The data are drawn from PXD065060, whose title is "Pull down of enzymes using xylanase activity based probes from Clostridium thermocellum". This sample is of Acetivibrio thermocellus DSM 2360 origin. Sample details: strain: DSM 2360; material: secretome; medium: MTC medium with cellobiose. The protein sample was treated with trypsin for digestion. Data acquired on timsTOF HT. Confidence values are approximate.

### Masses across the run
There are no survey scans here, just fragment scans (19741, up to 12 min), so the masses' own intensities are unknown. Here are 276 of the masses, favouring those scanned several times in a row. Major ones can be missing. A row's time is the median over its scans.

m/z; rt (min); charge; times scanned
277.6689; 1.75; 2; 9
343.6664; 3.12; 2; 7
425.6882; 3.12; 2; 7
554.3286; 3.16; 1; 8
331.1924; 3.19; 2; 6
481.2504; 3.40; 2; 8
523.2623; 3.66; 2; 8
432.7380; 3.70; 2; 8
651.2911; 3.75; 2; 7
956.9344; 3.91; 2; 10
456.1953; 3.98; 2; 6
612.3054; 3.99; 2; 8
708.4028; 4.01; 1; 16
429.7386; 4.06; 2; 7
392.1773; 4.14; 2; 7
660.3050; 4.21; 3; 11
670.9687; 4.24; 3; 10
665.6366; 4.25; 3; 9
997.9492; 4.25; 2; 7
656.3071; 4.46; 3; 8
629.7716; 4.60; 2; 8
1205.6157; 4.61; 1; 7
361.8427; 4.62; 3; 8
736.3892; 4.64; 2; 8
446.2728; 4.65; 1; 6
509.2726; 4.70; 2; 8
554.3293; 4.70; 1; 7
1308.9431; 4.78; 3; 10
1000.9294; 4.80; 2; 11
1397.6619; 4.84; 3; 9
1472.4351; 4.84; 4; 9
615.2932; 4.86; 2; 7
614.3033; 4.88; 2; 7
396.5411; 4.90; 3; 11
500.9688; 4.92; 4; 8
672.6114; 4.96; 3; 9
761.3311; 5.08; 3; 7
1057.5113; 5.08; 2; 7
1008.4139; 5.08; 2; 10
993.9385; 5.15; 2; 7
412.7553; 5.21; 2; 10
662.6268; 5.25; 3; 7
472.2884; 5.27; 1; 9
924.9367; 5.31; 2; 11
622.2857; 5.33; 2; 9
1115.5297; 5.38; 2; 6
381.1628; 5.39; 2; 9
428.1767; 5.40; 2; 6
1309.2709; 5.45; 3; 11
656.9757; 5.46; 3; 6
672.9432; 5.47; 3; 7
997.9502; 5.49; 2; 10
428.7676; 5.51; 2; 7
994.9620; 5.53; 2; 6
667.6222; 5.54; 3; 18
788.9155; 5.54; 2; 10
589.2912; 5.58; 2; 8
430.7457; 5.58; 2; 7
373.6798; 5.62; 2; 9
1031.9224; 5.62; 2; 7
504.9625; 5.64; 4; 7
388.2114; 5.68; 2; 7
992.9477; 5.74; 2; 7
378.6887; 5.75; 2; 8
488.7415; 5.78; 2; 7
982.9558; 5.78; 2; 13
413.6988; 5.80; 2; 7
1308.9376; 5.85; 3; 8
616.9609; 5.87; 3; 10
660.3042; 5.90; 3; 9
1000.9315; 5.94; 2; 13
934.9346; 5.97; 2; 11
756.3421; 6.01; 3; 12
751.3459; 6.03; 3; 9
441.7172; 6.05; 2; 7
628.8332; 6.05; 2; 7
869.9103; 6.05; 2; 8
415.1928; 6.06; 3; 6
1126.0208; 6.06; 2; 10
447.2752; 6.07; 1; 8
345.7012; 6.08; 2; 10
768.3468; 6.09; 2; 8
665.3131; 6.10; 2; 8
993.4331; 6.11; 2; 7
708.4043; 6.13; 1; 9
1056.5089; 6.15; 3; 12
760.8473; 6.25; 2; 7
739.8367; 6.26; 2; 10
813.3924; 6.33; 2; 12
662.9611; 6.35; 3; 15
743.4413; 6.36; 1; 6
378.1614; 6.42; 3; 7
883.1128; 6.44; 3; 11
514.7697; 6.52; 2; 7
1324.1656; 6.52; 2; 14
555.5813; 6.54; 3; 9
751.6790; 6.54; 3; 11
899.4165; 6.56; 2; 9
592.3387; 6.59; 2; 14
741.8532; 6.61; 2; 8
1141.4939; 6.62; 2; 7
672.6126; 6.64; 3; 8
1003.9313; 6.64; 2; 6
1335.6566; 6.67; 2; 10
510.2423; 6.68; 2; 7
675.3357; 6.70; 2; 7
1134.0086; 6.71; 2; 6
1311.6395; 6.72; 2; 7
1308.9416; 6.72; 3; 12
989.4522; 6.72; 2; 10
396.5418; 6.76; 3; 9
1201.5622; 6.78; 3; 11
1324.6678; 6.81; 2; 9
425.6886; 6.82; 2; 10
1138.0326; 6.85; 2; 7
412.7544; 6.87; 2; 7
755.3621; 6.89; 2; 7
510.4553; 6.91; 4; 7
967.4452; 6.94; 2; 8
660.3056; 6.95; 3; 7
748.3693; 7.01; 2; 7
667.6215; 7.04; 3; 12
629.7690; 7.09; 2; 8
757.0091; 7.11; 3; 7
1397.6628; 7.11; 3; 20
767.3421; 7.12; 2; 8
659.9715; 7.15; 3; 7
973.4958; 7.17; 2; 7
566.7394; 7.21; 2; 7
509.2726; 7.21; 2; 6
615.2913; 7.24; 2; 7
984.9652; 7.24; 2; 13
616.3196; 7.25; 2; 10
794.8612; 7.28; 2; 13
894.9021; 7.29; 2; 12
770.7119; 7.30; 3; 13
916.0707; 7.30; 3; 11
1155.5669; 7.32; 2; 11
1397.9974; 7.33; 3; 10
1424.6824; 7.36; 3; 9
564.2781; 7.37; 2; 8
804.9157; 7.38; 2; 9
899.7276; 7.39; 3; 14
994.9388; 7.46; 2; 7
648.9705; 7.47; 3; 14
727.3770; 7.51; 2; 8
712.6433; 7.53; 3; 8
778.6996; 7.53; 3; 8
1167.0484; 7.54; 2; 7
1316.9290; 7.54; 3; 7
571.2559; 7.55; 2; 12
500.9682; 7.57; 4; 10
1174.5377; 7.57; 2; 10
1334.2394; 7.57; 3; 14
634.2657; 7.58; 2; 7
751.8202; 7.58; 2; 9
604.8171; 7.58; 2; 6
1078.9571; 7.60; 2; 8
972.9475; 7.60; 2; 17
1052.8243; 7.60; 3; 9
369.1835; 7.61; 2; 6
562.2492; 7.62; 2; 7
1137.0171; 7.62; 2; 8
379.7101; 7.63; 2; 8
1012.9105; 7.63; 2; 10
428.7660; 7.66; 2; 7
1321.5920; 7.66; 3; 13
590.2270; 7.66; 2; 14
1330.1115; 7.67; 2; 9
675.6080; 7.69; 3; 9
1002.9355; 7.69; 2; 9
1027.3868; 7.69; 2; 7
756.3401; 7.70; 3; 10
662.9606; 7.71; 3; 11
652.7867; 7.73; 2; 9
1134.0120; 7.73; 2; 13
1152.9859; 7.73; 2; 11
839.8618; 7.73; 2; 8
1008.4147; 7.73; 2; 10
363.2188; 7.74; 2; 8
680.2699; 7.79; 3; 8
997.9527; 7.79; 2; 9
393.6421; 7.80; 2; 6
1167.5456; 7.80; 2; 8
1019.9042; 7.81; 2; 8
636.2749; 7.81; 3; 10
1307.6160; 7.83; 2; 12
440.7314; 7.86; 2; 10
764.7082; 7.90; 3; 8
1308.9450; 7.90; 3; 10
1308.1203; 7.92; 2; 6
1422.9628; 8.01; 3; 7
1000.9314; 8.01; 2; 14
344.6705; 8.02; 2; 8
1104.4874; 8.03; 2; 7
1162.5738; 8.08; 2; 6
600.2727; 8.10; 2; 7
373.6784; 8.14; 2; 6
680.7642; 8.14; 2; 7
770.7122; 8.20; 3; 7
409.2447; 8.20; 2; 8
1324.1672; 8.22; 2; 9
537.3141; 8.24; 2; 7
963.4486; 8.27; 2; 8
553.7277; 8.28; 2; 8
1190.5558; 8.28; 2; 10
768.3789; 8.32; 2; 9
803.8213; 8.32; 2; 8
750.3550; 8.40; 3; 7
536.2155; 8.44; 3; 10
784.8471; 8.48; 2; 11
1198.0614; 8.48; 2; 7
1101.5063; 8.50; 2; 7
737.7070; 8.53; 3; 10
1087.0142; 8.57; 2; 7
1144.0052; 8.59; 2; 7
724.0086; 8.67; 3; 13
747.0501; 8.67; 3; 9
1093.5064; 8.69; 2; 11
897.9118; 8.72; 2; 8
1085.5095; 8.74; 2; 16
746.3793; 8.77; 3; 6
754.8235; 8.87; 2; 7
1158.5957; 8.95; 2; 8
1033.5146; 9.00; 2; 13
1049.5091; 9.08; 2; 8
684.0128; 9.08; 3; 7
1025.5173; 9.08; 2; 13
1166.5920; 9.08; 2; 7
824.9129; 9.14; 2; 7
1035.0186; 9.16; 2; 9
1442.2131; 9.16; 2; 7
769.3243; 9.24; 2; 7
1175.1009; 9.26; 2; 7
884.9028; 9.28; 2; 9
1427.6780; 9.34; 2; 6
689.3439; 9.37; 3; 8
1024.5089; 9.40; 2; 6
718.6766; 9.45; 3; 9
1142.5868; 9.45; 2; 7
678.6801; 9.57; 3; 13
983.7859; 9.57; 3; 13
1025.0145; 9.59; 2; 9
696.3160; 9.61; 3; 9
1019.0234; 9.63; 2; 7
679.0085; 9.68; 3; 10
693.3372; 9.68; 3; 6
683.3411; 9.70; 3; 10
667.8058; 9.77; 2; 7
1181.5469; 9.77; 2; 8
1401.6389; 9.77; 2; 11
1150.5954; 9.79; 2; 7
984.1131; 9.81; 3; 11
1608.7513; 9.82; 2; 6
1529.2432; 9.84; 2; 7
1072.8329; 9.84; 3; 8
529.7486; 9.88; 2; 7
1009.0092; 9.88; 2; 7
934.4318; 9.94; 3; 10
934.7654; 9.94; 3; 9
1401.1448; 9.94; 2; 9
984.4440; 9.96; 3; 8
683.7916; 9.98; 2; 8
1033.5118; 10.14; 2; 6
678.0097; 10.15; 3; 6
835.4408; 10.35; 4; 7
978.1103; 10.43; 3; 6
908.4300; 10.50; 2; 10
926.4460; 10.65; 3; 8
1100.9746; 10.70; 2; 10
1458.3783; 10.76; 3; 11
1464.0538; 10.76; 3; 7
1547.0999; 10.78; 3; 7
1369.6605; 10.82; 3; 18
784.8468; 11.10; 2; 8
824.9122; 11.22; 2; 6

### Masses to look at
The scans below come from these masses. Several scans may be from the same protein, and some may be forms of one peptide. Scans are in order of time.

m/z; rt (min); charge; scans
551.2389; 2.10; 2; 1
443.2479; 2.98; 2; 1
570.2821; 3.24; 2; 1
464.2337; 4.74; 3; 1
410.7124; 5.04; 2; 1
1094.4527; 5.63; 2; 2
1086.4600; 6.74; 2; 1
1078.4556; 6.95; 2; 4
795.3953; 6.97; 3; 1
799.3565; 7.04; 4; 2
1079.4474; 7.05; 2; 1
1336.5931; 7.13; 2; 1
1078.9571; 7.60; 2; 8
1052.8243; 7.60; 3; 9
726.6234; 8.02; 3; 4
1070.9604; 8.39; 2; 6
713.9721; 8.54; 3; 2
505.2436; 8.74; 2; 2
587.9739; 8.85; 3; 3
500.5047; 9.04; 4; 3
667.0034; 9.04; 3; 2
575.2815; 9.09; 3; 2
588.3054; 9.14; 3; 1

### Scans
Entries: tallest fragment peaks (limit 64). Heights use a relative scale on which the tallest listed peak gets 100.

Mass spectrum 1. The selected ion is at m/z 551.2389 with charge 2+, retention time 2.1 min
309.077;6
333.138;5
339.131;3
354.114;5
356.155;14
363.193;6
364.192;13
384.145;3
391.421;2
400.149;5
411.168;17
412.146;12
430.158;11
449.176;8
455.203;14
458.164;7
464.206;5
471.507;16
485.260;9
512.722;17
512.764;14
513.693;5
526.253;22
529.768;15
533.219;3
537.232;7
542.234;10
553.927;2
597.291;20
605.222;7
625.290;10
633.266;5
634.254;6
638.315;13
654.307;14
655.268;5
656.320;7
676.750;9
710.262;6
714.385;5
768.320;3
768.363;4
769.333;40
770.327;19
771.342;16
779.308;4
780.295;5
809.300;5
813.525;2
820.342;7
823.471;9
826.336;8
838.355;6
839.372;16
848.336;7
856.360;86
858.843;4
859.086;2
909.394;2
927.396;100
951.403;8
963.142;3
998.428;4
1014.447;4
Assigned peaks:
927.396 y9
856.360 y8
769.333 y7
526.253 y4
597.291 y5
455.203 y9-H2O++
654.307 y6
430.158 b5-H2O
542.234 p-H2O++
826.336 b9
838.355 y8-H2O
363.193 y3
333.138 b4
464.206 y9++
1014.447 y10
909.394 y9-H2O
Proposed peptides: {"SSASDGAYSEK": "near certain"}
From: Beta-xylanase (Cthe_0912, A3DDW7)

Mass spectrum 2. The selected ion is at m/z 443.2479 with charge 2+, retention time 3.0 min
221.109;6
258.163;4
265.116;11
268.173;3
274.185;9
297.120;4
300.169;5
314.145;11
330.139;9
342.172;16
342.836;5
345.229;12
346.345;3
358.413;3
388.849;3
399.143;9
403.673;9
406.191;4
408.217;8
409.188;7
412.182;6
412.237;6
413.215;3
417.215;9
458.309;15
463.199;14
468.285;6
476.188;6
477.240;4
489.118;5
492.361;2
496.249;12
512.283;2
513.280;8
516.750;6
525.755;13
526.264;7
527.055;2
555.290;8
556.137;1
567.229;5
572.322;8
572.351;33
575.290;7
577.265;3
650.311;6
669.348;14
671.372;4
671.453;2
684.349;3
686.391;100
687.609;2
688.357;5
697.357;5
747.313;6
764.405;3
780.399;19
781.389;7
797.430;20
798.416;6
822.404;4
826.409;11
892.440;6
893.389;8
Assigned peaks:
686.391 y6
572.351 y5
797.430 y7-NH3
458.309 y4
345.229 y3
314.145 b3
274.185 y2
297.120 b3-NH3
413.215 int. NNIA
Proposed peptides: {"AQNNIAVR": "near certain"}
From: Beta-xylanase (Cthe_0912, A3DDW7)

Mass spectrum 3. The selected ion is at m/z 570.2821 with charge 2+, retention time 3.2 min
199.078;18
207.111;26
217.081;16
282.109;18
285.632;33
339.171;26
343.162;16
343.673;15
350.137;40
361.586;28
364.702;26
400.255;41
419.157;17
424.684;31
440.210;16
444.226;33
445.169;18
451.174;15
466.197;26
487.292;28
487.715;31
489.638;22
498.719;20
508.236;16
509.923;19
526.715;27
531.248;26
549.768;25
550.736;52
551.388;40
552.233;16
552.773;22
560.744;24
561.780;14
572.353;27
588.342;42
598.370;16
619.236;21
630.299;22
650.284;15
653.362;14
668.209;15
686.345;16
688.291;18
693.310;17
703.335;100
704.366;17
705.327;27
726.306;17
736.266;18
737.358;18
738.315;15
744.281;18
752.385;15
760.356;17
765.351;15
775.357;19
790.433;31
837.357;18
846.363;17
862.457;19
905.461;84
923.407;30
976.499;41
Assigned peaks:
905.461 y9
588.342 y6
400.255 y4
976.499 y10
350.137 b3
444.226 y9-H2O++
790.433 y8
487.292 y5
207.111 a2
837.357 b8
552.233 b5
451.174 b4
561.780 p-NH3++
Proposed peptides: {"YADTTTSPVGK": "near certain"}
From: Thiamine pyrophosphate TPP-binding domain-containing protein (Cthe_2393, A3DI16)

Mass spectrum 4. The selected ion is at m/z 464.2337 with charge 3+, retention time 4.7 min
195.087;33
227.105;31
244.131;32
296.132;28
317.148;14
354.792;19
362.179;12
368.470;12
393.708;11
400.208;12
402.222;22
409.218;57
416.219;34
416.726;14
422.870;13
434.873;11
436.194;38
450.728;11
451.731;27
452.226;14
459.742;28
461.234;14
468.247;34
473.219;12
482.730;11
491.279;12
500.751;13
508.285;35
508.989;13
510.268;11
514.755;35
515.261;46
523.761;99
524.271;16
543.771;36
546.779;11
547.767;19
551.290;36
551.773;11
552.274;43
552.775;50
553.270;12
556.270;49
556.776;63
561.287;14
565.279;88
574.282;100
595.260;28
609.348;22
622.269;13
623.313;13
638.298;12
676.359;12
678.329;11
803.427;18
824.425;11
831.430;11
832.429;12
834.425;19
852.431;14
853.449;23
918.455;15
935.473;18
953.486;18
Assigned peaks:
574.282 b10++
523.761 b9++
565.279 b10-H2O++
409.218 b4
514.755 b9-H2O++
508.285 b5
416.219 b7++
195.087 b2
244.131 y2
227.105 y2-NH3
296.132 b3
803.427 a7
918.455 b8
676.359 b6-H2O
482.730 y8-H2O++
831.430 b7
450.728 b8-H2O++
Proposed peptides: {"GHTLVWHSQTPQ": "near certain"}
From: Beta-xylanase (Cthe_0912, A3DDW7)

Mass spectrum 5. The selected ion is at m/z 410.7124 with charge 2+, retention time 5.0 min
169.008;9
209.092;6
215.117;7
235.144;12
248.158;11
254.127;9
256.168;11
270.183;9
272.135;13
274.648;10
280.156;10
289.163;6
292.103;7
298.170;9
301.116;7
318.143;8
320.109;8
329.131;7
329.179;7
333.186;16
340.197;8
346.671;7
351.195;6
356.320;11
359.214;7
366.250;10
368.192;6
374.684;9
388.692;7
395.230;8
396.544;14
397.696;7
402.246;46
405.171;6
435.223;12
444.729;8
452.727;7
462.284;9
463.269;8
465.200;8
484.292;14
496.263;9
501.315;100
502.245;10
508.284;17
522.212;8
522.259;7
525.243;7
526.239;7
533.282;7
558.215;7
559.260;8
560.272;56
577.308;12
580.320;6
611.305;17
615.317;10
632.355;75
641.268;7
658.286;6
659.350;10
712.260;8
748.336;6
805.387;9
Assigned peaks:
501.315 y4
632.355 y5
402.246 y3
484.292 y4-NH3
272.135 y2-NH3
320.109 b3
289.163 y2
Proposed peptides: {"GMMVINR": "very likely"}
From: Beta-xylanase (Cthe_0912, A3DDW7)

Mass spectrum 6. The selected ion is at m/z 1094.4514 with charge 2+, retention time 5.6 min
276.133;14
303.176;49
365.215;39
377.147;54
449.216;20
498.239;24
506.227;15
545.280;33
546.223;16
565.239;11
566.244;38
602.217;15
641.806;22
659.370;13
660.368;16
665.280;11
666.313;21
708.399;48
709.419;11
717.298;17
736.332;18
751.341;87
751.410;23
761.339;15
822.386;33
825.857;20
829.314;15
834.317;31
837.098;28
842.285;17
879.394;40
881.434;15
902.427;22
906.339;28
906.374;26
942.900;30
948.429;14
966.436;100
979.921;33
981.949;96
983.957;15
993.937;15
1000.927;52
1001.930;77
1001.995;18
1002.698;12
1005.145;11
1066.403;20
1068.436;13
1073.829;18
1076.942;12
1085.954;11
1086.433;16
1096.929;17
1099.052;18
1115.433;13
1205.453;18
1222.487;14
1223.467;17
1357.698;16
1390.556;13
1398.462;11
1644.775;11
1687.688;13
Assigned peaks:
966.436 y8
751.341 y6
377.147 b3
303.176 y2
879.394 y7
979.921 y16++
906.374 y15++
902.427 y8-CH4SO
1205.453 b10-NH3
602.217 b5-H2O
948.429 y8-H2O
1222.487 b10
565.239 y4
1085.954 p-NH3++
Proposed peptides: {"DNFQDNGNW[Dioxidation]VSQSVM[Oxidation]DQR": "long shot"}
From: Beta-xylanase (Cthe_0912, A3DDW7), if the peptide is right

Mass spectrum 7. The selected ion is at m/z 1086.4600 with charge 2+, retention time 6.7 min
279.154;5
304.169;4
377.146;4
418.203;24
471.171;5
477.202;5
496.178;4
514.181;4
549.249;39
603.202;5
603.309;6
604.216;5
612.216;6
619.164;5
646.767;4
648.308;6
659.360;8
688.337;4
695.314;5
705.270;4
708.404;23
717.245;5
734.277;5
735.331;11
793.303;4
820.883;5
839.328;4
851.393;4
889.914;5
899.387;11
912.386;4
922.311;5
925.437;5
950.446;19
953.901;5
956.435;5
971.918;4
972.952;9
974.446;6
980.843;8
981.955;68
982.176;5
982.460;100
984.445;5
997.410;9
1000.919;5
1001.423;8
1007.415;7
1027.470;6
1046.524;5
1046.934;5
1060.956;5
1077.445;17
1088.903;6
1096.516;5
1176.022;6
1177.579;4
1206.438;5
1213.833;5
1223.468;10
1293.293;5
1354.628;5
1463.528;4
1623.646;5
Assigned peaks:
549.249 y4
418.203 y3
950.446 y8
1077.445 p-H2O++
735.331 y6
648.308 y5
1623.646 b14
603.202 b5-NH3
734.277 b6
717.245 b6-NH3
377.146 b3
971.918 y16++
Proposed peptides: {"DNFQDNGNW[Dioxidation]VSQSVMDQR": "long shot"}
From: Beta-xylanase (Cthe_0912, A3DDW7), if the peptide is right

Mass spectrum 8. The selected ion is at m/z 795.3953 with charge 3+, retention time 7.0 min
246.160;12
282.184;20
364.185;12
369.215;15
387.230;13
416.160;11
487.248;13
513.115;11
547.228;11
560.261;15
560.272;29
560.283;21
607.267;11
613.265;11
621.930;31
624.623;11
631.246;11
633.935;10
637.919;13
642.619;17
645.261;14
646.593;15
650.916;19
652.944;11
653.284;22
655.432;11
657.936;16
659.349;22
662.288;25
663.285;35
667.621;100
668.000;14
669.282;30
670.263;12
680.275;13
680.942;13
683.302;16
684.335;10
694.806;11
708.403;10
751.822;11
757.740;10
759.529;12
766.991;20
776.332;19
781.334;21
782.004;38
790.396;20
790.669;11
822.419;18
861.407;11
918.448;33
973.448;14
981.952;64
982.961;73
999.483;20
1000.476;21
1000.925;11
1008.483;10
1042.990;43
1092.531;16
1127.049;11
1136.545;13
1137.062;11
Assigned peaks:
1042.990 y18++
999.483 y17++
282.184 b3-H2O
1092.531 y19++
369.215 b4-H2O
387.230 b4
1127.049 y20-H2O++
861.407 y15++
Proposed peptides: {"LSVSYLDSETEEENKEVIATK": "toss-up"}
From: Beta-xylanase (Cthe_0912, A3DDW7), if the peptide is right

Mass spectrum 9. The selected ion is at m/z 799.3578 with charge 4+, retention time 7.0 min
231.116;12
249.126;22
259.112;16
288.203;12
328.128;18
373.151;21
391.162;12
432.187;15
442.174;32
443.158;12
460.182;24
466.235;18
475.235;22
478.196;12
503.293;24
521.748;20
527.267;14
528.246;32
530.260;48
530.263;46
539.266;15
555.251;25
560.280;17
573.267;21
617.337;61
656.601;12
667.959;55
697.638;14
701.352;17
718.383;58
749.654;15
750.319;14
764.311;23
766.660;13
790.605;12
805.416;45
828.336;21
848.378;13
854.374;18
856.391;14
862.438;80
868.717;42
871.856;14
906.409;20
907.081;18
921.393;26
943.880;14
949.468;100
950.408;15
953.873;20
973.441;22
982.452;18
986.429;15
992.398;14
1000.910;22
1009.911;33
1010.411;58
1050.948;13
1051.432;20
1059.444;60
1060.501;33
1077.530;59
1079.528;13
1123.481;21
Assigned peaks:
949.468 y9
862.438 y8
617.337 y5
1059.444 b18++
1077.530 y10
718.383 y6
1010.411 b17++ iso1
530.263 y10-H2O++
805.416 y7
868.717 y23+++
1060.501 y10-NH3
1009.911 b17++
460.182 b4-H2O
503.293 y4
973.441 y26+++
1000.910 b17-H2O++
475.235 y9++
249.126 a2
1123.481 b19++
373.151 b3-H2O
573.267 b5-H2O
906.409 y24+++
466.235 y9-H2O++
701.352 y6-NH3
539.266 y10++
856.391 y16++
391.162 b3
288.203 y2
478.196 b4
Proposed peptides: {"EFNSITC[Carbamidomethyl]ENEMKPDATLVQSGSTNTNIR + a calcium ion in place of two protons (+37.947 Da) (site open)": "very likely"}
From: Beta-xylanase (Cthe_0912, A3DDW7)

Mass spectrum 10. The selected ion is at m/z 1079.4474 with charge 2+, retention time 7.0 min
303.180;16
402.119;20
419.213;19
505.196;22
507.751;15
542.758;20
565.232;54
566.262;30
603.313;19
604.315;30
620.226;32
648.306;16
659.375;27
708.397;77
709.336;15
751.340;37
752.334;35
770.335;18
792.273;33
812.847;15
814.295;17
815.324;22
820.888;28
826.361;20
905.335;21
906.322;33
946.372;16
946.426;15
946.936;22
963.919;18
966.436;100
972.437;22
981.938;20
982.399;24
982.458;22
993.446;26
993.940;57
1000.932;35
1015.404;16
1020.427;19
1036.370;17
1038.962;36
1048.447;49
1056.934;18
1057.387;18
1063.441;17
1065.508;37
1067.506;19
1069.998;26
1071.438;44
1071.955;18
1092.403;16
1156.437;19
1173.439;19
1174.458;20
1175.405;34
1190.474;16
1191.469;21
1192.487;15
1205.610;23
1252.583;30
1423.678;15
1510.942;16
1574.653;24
Assigned peaks:
966.436 y8
565.232 y4
751.340 y6
1065.508 y9
906.322 b8
792.273 b7
620.226 b5
1574.653 b14-H2O
505.196 b4
1191.469 b10
1174.458 b10-NH3
1173.439 b10-H2O
1092.403 b9
303.180 y2
Proposed peptides: {"DNFQDN[Deamidated]GNWVSQSVM[Oxidation]DQR isolated at M+1": "very likely"}
From: Beta-xylanase (Cthe_0912, A3DDW7)

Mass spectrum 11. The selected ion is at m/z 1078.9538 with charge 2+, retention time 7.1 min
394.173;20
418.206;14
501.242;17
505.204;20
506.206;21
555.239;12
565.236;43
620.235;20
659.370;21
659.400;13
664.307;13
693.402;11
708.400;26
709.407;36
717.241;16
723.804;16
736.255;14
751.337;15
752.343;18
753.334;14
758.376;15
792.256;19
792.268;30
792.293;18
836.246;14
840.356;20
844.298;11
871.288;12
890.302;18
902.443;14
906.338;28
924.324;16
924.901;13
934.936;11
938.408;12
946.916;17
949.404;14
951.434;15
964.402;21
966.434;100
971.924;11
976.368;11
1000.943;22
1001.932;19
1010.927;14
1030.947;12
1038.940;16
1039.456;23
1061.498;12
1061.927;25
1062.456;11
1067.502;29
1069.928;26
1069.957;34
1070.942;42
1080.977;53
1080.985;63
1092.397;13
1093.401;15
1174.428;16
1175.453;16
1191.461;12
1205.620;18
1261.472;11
Assigned peaks:
966.434 y8
565.236 y4
1069.957 p-H2O++
792.268 b7
906.338 b8
964.402 y16++
620.235 b5
505.204 b4
501.242 y4-CH4SO
717.241 b6-H2O
1174.428 b10-NH3
751.337 y6
1093.401 b9 iso1
418.206 y3
949.404 y8-NH3
1092.397 b9
664.307 y5
1191.461 b10
1261.472 b11-NH3
Proposed peptides: {"DNFQDN[Deamidated]GNWVSQSVM[Oxidation]DQR": "very likely", "DNFQDNGN[Deamidated]WVSQSVM[Oxidation]DQR": "long shot"}
Too few site-determining ions to place the modification firmly.
From: Beta-xylanase (Cthe_0912, A3DDW7)

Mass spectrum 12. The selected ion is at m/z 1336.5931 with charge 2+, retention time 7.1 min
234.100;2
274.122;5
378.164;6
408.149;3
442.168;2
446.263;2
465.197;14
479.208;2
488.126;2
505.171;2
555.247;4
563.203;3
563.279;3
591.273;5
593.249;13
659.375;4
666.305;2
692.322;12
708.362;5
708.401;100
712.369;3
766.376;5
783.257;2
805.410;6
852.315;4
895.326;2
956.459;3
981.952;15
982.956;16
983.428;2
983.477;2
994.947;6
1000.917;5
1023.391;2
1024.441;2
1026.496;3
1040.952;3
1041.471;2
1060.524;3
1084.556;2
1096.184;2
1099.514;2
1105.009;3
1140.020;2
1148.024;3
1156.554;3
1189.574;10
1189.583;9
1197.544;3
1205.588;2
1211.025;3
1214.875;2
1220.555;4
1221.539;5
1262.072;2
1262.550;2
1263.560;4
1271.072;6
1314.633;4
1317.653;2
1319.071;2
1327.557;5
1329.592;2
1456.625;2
Assigned peaks:
981.952 b17-H2O++
465.197 y5
593.249 y6
692.322 b6
1189.574 y12
378.164 y4
805.410 y8
591.273 b5
1263.560 y23-NH3++
1211.025 b22-H2O++
1148.024 b20++
505.171 int. TC[Carbamidomethyl]EN
1262.072 b23-NH3++
1041.471 y19++
1317.653 y13
Proposed peptides: {"EFNSITC[Carbamidomethyl]ENEMKPDATLVQSGSTN": "very likely"}
From: Beta-xylanase (Cthe_0912, A3DDW7)

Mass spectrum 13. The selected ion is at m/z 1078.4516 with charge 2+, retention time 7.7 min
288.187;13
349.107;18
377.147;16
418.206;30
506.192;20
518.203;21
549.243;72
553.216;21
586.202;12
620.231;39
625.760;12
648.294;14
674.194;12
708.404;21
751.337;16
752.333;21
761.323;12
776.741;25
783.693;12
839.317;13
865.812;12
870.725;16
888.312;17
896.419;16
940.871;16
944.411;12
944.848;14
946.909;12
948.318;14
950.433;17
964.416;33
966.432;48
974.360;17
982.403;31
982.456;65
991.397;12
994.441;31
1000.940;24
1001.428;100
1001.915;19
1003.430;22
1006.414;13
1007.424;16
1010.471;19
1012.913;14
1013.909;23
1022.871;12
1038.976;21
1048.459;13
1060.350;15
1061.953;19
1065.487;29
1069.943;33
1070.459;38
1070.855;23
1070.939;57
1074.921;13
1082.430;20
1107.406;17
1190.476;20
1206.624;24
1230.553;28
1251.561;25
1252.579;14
Relative to scan 11, the neutral mass is about 1.00 Da lighter. The peaks in common include that scan's b5, y3, y6 and y8. Moved by the same mass: that scan's b10 to 1190.476.
Assigned peaks:
966.432 y8
620.231 b5
1069.943 p-NH3++
418.206 y3
1065.487 y9
1251.561 y10
1190.476 b10
888.312 b8-NH3
377.147 b3
751.337 y6
1048.459 y9-NH3
Proposed peptides: {"DNFQDNGNWVSQSVM[Oxidation]DQR": "very likely"}
From: Beta-xylanase (Cthe_0912, A3DDW7)

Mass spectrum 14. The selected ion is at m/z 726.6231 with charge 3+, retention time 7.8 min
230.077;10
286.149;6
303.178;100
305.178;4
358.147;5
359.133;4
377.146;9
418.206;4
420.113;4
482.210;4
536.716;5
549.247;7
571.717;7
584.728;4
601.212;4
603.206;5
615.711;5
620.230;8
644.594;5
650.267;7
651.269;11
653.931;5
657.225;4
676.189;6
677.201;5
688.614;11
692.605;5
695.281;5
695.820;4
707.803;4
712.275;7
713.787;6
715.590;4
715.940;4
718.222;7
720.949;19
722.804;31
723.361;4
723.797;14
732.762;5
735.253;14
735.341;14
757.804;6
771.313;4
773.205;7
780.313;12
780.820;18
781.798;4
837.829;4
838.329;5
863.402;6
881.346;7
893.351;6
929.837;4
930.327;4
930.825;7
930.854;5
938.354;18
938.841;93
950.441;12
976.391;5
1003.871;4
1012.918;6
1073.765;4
Assigned peaks: none made
Proposed peptides: unidentified

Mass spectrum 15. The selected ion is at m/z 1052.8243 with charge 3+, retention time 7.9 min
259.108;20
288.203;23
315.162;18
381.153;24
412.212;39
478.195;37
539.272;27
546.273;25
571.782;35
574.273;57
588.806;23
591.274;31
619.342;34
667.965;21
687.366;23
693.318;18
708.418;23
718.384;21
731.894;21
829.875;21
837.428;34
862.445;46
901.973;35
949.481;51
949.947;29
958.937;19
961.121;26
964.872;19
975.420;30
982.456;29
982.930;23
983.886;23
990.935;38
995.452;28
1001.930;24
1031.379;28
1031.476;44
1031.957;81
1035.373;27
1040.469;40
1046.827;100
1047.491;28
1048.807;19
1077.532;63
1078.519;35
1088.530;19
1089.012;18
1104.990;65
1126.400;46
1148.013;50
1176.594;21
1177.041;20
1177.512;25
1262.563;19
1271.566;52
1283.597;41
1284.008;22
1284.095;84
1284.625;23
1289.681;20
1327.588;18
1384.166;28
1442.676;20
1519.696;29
Compared with scan 9, the neutral mass is about 37.95 Da lighter. Shared peaks include that scan's b4, y2, y6, y8, y9, y10 and y10++. Shifted by that mass, divided by the ion's charge: that scan's b17++ to 990.935, b18++ to 1040.469, y16++ to 837.428.
Assigned peaks:
1046.827 p-H2O+++
1284.095 y23++ iso1
1031.957 b18-NH3++
1077.532 y10
949.481 y9
1148.013 b20++
862.445 y8
1031.476 b18-H2O++
1283.597 y23++
1040.469 b18++
990.935 b17++
478.195 b4
837.428 y16++
591.274 b5
539.272 y10++
288.203 y2
687.366 y13-NH3++
588.806 y11++
1176.594 y11
718.384 y6
259.108 b2-H2O
1289.681 y12
1088.530 y20++
1327.588 b24++
Proposed peptides: {"EFNSITC[Carbamidomethyl]ENEMKPDATLVQSGSTNTNIR": "very likely"}
From: Beta-xylanase (Cthe_0912, A3DDW7)

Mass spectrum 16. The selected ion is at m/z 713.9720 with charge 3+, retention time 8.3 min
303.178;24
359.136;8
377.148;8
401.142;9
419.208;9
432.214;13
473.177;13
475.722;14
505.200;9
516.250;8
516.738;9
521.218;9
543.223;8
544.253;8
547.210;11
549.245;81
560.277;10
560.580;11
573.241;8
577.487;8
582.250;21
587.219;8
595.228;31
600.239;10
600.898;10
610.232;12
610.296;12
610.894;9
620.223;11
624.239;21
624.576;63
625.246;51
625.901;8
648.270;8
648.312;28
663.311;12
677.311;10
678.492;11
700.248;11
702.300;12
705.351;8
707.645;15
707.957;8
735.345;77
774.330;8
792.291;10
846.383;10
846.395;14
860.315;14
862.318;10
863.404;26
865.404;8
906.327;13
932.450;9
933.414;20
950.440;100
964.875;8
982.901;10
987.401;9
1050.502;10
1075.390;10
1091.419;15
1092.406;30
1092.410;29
Relative to scan 13, the neutral mass is about 15.99 Da lighter. Shared peaks include that scan's b3 and b5. Moved by the same mass: that scan's y6 to 735.345, y8 to 950.440.
Assigned peaks:
950.440 y8
549.245 y4
735.345 y6
648.312 y5
863.404 y7
303.178 y2
933.414 y8-NH3
1091.419 b9
475.722 y8++
620.223 b5
846.383 y7-NH3
401.142 int. DNGN
505.200 b4
516.738 y9-NH3++
359.136 b3-H2O
377.148 b3
516.250 y9-H2O++
Proposed peptides: {"DNFQDNGNWVSQSVMDQR": "near certain"}
From: Beta-xylanase (Cthe_0912, A3DDW7)

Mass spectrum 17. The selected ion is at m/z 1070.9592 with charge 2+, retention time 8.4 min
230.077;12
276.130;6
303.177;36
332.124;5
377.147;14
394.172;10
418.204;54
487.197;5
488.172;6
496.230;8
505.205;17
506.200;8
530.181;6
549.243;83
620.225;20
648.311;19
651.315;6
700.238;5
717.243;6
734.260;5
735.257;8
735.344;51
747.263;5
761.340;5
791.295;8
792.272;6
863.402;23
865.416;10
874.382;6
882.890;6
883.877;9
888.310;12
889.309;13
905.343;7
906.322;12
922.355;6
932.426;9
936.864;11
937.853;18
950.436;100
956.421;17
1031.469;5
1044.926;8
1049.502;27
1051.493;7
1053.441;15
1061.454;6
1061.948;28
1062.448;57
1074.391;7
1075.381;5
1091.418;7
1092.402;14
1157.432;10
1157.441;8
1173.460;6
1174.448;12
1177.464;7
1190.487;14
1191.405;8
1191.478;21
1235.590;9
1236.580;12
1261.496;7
Compared with scan 16, the neutral mass is about 1.01 Da heavier. Recurring here: that scan's b4, b5, y2, y4, y5, y6, y7 and y8.
Assigned peaks:
950.436 y8
549.243 y4
1062.448 p-NH3++
418.204 y3
735.344 y6
303.177 y2
1061.948 p-H2O++
1049.502 y9
863.402 y7
1191.478 b10
620.225 b5
648.311 y5
956.421 y16++
505.205 b4
377.147 b3
1092.402 b9
230.077 b2
906.322 b8
888.310 b8-H2O
1174.448 b10-NH3
932.426 y8-H2O
1235.590 y10
735.257 b6
1074.391 b9-H2O
792.272 b7
874.382 y15-NH3++
1173.460 b10-H2O
882.890 y15++
717.243 b6-H2O
488.172 b4-NH3
761.340 y13++
1075.381 b9-NH3
487.197 b4-H2O
Proposed peptides: {"DNFQDN[Deamidated]GNWVSQSVMDQR": "very likely"}
From: Beta-xylanase (Cthe_0912, A3DDW7)

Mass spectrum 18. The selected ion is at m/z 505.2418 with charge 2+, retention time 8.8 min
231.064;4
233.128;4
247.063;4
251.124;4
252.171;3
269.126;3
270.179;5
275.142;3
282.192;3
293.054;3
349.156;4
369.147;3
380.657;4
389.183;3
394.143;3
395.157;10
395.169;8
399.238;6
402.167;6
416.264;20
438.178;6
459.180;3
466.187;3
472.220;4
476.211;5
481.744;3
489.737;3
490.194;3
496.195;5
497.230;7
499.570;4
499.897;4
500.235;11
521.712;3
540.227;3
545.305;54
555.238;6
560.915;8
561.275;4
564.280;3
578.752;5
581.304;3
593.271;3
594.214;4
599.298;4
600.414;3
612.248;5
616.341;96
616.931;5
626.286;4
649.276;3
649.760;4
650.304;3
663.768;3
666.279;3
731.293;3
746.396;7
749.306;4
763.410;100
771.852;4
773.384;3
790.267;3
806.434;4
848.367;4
Assigned peaks:
763.410 y6
616.341 y5
545.305 y4
416.264 y3
399.238 y3-NH3
394.143 b3
Proposed peptides: {"N[Deamidated]MFAEIQR": "very likely"}
From: Beta-xylanase (Cthe_0912, A3DDW7)

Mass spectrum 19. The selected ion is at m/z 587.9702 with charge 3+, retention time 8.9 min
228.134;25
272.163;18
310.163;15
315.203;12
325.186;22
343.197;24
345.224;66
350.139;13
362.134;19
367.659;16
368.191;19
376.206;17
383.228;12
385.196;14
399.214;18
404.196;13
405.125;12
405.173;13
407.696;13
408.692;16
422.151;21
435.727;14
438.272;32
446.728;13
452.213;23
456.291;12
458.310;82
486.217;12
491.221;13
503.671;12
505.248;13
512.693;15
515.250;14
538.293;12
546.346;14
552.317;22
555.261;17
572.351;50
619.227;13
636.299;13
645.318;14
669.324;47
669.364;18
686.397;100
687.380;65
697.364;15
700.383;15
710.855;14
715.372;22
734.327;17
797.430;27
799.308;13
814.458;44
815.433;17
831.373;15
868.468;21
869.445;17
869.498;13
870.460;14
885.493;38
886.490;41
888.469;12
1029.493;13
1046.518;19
Compared with scan 2, the neutral mass is about 876.41 Da heavier. The peaks in common include that scan's y3, y4, y5 and y6.
Assigned peaks:
686.397 y6
458.310 y4
345.224 y3
572.351 y5
814.458 y7
886.490 y8 iso1
885.493 y8
438.272 b5-H2O
797.430 y7-NH3
228.134 int. LN
343.197 b4
552.317 b6-H2O
325.186 b4-H2O
422.151 int. NFC[Carbamidomethyl]
868.468 y8-NH3
399.214 y7-NH3++
272.163 int. ASI
669.364 y6-NH3
645.318 y11-NH3++
315.203 a4
Proposed peptides: {"AASILNFC[Carbamidomethyl]AQNNIAVR": "very likely"}
From: Beta-xylanase (Cthe_0912, A3DDW7)

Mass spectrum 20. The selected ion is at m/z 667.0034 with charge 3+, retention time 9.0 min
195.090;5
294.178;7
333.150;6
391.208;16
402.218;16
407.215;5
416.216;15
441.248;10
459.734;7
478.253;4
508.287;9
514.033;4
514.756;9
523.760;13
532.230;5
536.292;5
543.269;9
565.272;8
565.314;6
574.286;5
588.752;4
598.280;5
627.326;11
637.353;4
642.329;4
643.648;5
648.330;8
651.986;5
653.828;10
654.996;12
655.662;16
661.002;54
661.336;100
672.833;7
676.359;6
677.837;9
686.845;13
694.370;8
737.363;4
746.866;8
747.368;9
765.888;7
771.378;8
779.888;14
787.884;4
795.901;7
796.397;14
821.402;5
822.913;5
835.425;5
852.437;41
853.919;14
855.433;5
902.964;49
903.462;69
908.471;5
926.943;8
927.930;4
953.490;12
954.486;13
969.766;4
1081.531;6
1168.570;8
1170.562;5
Against scan 4, the neutral mass is about 608.31 Da heavier. The peaks in common include scan 4's b2, b5, b7++, b9++ and b10++. Moved by the same mass: that scan's y2 to 852.437 (y6 here).
Assigned peaks:
661.336 p-NH3+++
903.462 y14++ iso1
661.002 p-H2O+++
902.964 y14++
852.437 y6
391.208 b4-H2O
416.216 b7++
779.888 b13++
954.486 y7 iso1
686.845 b12++
523.760 b9++
953.490 y7
627.326 y4
441.248 y3
677.837 b12-H2O++
508.287 b5
514.756 b9-H2O++
771.378 b13-NH3++
694.370 b6
1168.570 y9
926.943 b15++
565.272 b10-H2O++
795.901 y12++
294.178 y2
459.734 b8++
1081.531 y8
676.359 b6-H2O
574.286 b10++
195.090 b2
407.215 b7-H2O++
835.425 y6-NH3
737.363 y11-H2O++
Proposed peptides: {"GHTLVWHSQTPQWFFK": "near certain"}
From: Beta-xylanase (Cthe_0912, A3DDW7)

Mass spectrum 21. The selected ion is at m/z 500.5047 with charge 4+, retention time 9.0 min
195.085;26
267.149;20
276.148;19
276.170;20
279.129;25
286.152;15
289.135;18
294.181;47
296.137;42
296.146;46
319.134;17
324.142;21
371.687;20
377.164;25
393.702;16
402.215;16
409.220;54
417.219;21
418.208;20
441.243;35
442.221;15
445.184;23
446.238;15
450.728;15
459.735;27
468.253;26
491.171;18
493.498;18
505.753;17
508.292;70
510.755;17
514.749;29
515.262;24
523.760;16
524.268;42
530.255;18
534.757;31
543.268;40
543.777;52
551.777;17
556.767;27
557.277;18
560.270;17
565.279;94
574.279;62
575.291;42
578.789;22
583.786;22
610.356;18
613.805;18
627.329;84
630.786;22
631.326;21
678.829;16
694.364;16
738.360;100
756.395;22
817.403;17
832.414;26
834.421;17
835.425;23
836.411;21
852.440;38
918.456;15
Same neutral mass as scan 20, in a different charge state and at about the same time. Recurring here: that scan's b6, b8++, b9++, b10++, y2, y3, y4 and y6.
Assigned peaks:
738.360 y5-NH3
565.279 b10-H2O++
627.329 y4
508.292 b5
574.279 b10++
409.220 b4
294.181 y2
296.137 b3
852.440 y6
441.243 y3
514.749 b9-H2O++
459.735 b8++
195.085 b2
835.425 y6-NH3
276.170 y2-H2O
418.208 y6-NH3++
613.805 b11-H2O++
694.364 b6
523.760 b9++
450.728 b8-H2O++
918.456 b8
Proposed peptides: {"GHTLVWHSQTPQWFFK": "near certain"}
From: Beta-xylanase (Cthe_0912, A3DDW7)

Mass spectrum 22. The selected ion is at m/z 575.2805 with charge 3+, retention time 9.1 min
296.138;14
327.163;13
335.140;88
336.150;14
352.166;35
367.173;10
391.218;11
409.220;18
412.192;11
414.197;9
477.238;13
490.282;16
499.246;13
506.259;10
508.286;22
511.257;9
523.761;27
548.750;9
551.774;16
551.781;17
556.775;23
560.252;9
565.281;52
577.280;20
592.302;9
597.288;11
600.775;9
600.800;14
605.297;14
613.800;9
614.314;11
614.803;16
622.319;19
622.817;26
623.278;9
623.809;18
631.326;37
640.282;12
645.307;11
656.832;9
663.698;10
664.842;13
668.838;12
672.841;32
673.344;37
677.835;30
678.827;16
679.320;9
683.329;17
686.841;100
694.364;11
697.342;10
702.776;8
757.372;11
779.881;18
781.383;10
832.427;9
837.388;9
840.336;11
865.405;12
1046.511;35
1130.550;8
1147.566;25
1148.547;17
Relative to scan 20, this peptide measures about 275.17 Da lighter. The peaks in common include that scan's b5, b6, b9++, b12++ and b13++. Moved by the same mass: scan 20's y4 to 352.166 (y2 here), y6 to 577.280 (y4 here).
Assigned peaks:
686.841 b12++
565.281 b10-H2O++
352.166 y2
1046.511 b9
677.835 b12-H2O++
523.761 b9++
622.817 b11++
1147.566 b10
508.286 b5
577.280 y4
409.220 b4
779.881 b13++
490.282 b5-H2O
296.138 b3
694.364 b6
414.197 int. SQTP
560.252 y4-NH3
613.800 b11-H2O++
1130.550 b10-NH3
Proposed peptides: {"GHTLVWHSQTPQWF": "near certain"}
From: Beta-xylanase (Cthe_0912, A3DDW7)

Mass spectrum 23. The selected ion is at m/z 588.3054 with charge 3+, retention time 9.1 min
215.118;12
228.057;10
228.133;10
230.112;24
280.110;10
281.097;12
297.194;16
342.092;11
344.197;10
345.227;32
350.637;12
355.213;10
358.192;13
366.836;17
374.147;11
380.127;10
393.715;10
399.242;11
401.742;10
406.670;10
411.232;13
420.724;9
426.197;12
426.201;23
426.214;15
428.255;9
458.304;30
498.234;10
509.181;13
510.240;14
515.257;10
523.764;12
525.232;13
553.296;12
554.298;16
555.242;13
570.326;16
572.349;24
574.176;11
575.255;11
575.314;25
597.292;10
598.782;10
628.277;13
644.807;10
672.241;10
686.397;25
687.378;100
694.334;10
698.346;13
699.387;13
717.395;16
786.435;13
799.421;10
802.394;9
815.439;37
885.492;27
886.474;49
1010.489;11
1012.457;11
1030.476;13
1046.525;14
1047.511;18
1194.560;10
Relative to scan 19, this peptide measures about 1.01 Da heavier. Recurring here: scan 19's y3, y4 and y5.
Assigned peaks:
687.378 y6
886.474 y8
815.439 y7
345.227 y3
458.304 y4
572.349 y5
230.112 b3
570.326 b6
717.395 b7
1046.525 y9
699.387 b7-H2O
553.296 b6-NH3
523.764 y9++
344.197 y6++
597.292 y10++
802.394 y14-NH3++
428.255 int. SILN
Proposed peptides: {"AASILNFC[Carbamidomethyl]AQN[Deamidated]NIAVR": "likely", "AASILNFC[Carbamidomethyl]AQ[Deamidated]NNIAVR": "long shot", "AASILNFC[Carbamidomethyl]AQNN[Deamidated]IAVR": "long shot"}
Too few site-determining ions to place the modification firmly.
From: Beta-xylanase (Cthe_0912, A3DDW7)

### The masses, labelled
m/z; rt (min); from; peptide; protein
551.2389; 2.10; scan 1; SSASDGAYSEK; Beta-xylanase (A3DDW7)
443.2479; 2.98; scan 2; AQNNIAVR; Beta-xylanase (A3DDW7)
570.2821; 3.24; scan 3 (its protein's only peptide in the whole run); YADTTTSPVGK; Thiamine pyrophosphate TPP-binding domain-containing protein (A3DI16) (rests on one peptide)
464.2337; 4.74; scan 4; GHTLVWHSQTPQ; Beta-xylanase (A3DDW7)
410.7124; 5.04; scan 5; GMMVINR; Beta-xylanase (A3DDW7)
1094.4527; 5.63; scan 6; DNFQDNGNW[Dioxidation]VSQSVM[Oxidation]DQR (only a guess); Beta-xylanase (A3DDW7), if the peptide is right
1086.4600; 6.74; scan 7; DNFQDNGNW[Dioxidation]VSQSVMDQR (only a guess); Beta-xylanase (A3DDW7), if the peptide is right
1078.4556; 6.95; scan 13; DNFQDNGNWVSQSVM[Oxidation]DQR; Beta-xylanase (A3DDW7)
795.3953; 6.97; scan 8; LSVSYLDSETEEENKEVIATK (uncertain); Beta-xylanase (A3DDW7), if the peptide is right
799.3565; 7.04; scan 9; EFNSITC[Carbamidomethyl]ENEMKPDATLVQSGSTNTNIR with a calcium ion in place of two protons (+37.947 Da) (unlocalised); Beta-xylanase (A3DDW7)
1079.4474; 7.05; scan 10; DNFQDN[Deamidated]GNWVSQSVM[Oxidation]DQR isolated at M+1; Beta-xylanase (A3DDW7)
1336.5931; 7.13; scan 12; EFNSITC[Carbamidomethyl]ENEMKPDATLVQSGSTN; Beta-xylanase (A3DDW7)
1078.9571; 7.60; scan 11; DNFQDN[Deamidated]GNWVSQSVM[Oxidation]DQR (site uncertain); Beta-xylanase (A3DDW7)
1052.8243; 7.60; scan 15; EFNSITC[Carbamidomethyl]ENEMKPDATLVQSGSTNTNIR; Beta-xylanase (A3DDW7)
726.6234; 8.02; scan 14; unknown; -
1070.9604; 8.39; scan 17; DNFQDN[Deamidated]GNWVSQSVMDQR; Beta-xylanase (A3DDW7)
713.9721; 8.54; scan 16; DNFQDNGNWVSQSVMDQR; Beta-xylanase (A3DDW7)
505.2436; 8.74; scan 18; N[Deamidated]MFAEIQR; Beta-xylanase (A3DDW7)
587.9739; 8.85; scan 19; AASILNFC[Carbamidomethyl]AQNNIAVR; Beta-xylanase (A3DDW7)
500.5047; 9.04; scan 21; GHTLVWHSQTPQWFFK; Beta-xylanase (A3DDW7)
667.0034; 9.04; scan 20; GHTLVWHSQTPQWFFK; Beta-xylanase (A3DDW7)
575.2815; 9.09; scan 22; GHTLVWHSQTPQWF; Beta-xylanase (A3DDW7)
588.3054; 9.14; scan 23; AASILNFC[Carbamidomethyl]AQN[Deamidated]NIAVR (site uncertain); Beta-xylanase (A3DDW7)

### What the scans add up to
- Scans 1, 2, 4, 5, 9, 10, 11, 12, 13, 15, 16, 17, 18, 19, 20, 21, 22 and 23: 11 peptides of Beta-xylanase (Cthe_0912, A3DDW7). These scans cover residues 70-87, 226-253, 259-308 and 315-322 of its 1077 residues. Scans 6, 7 and 8 may belong here too.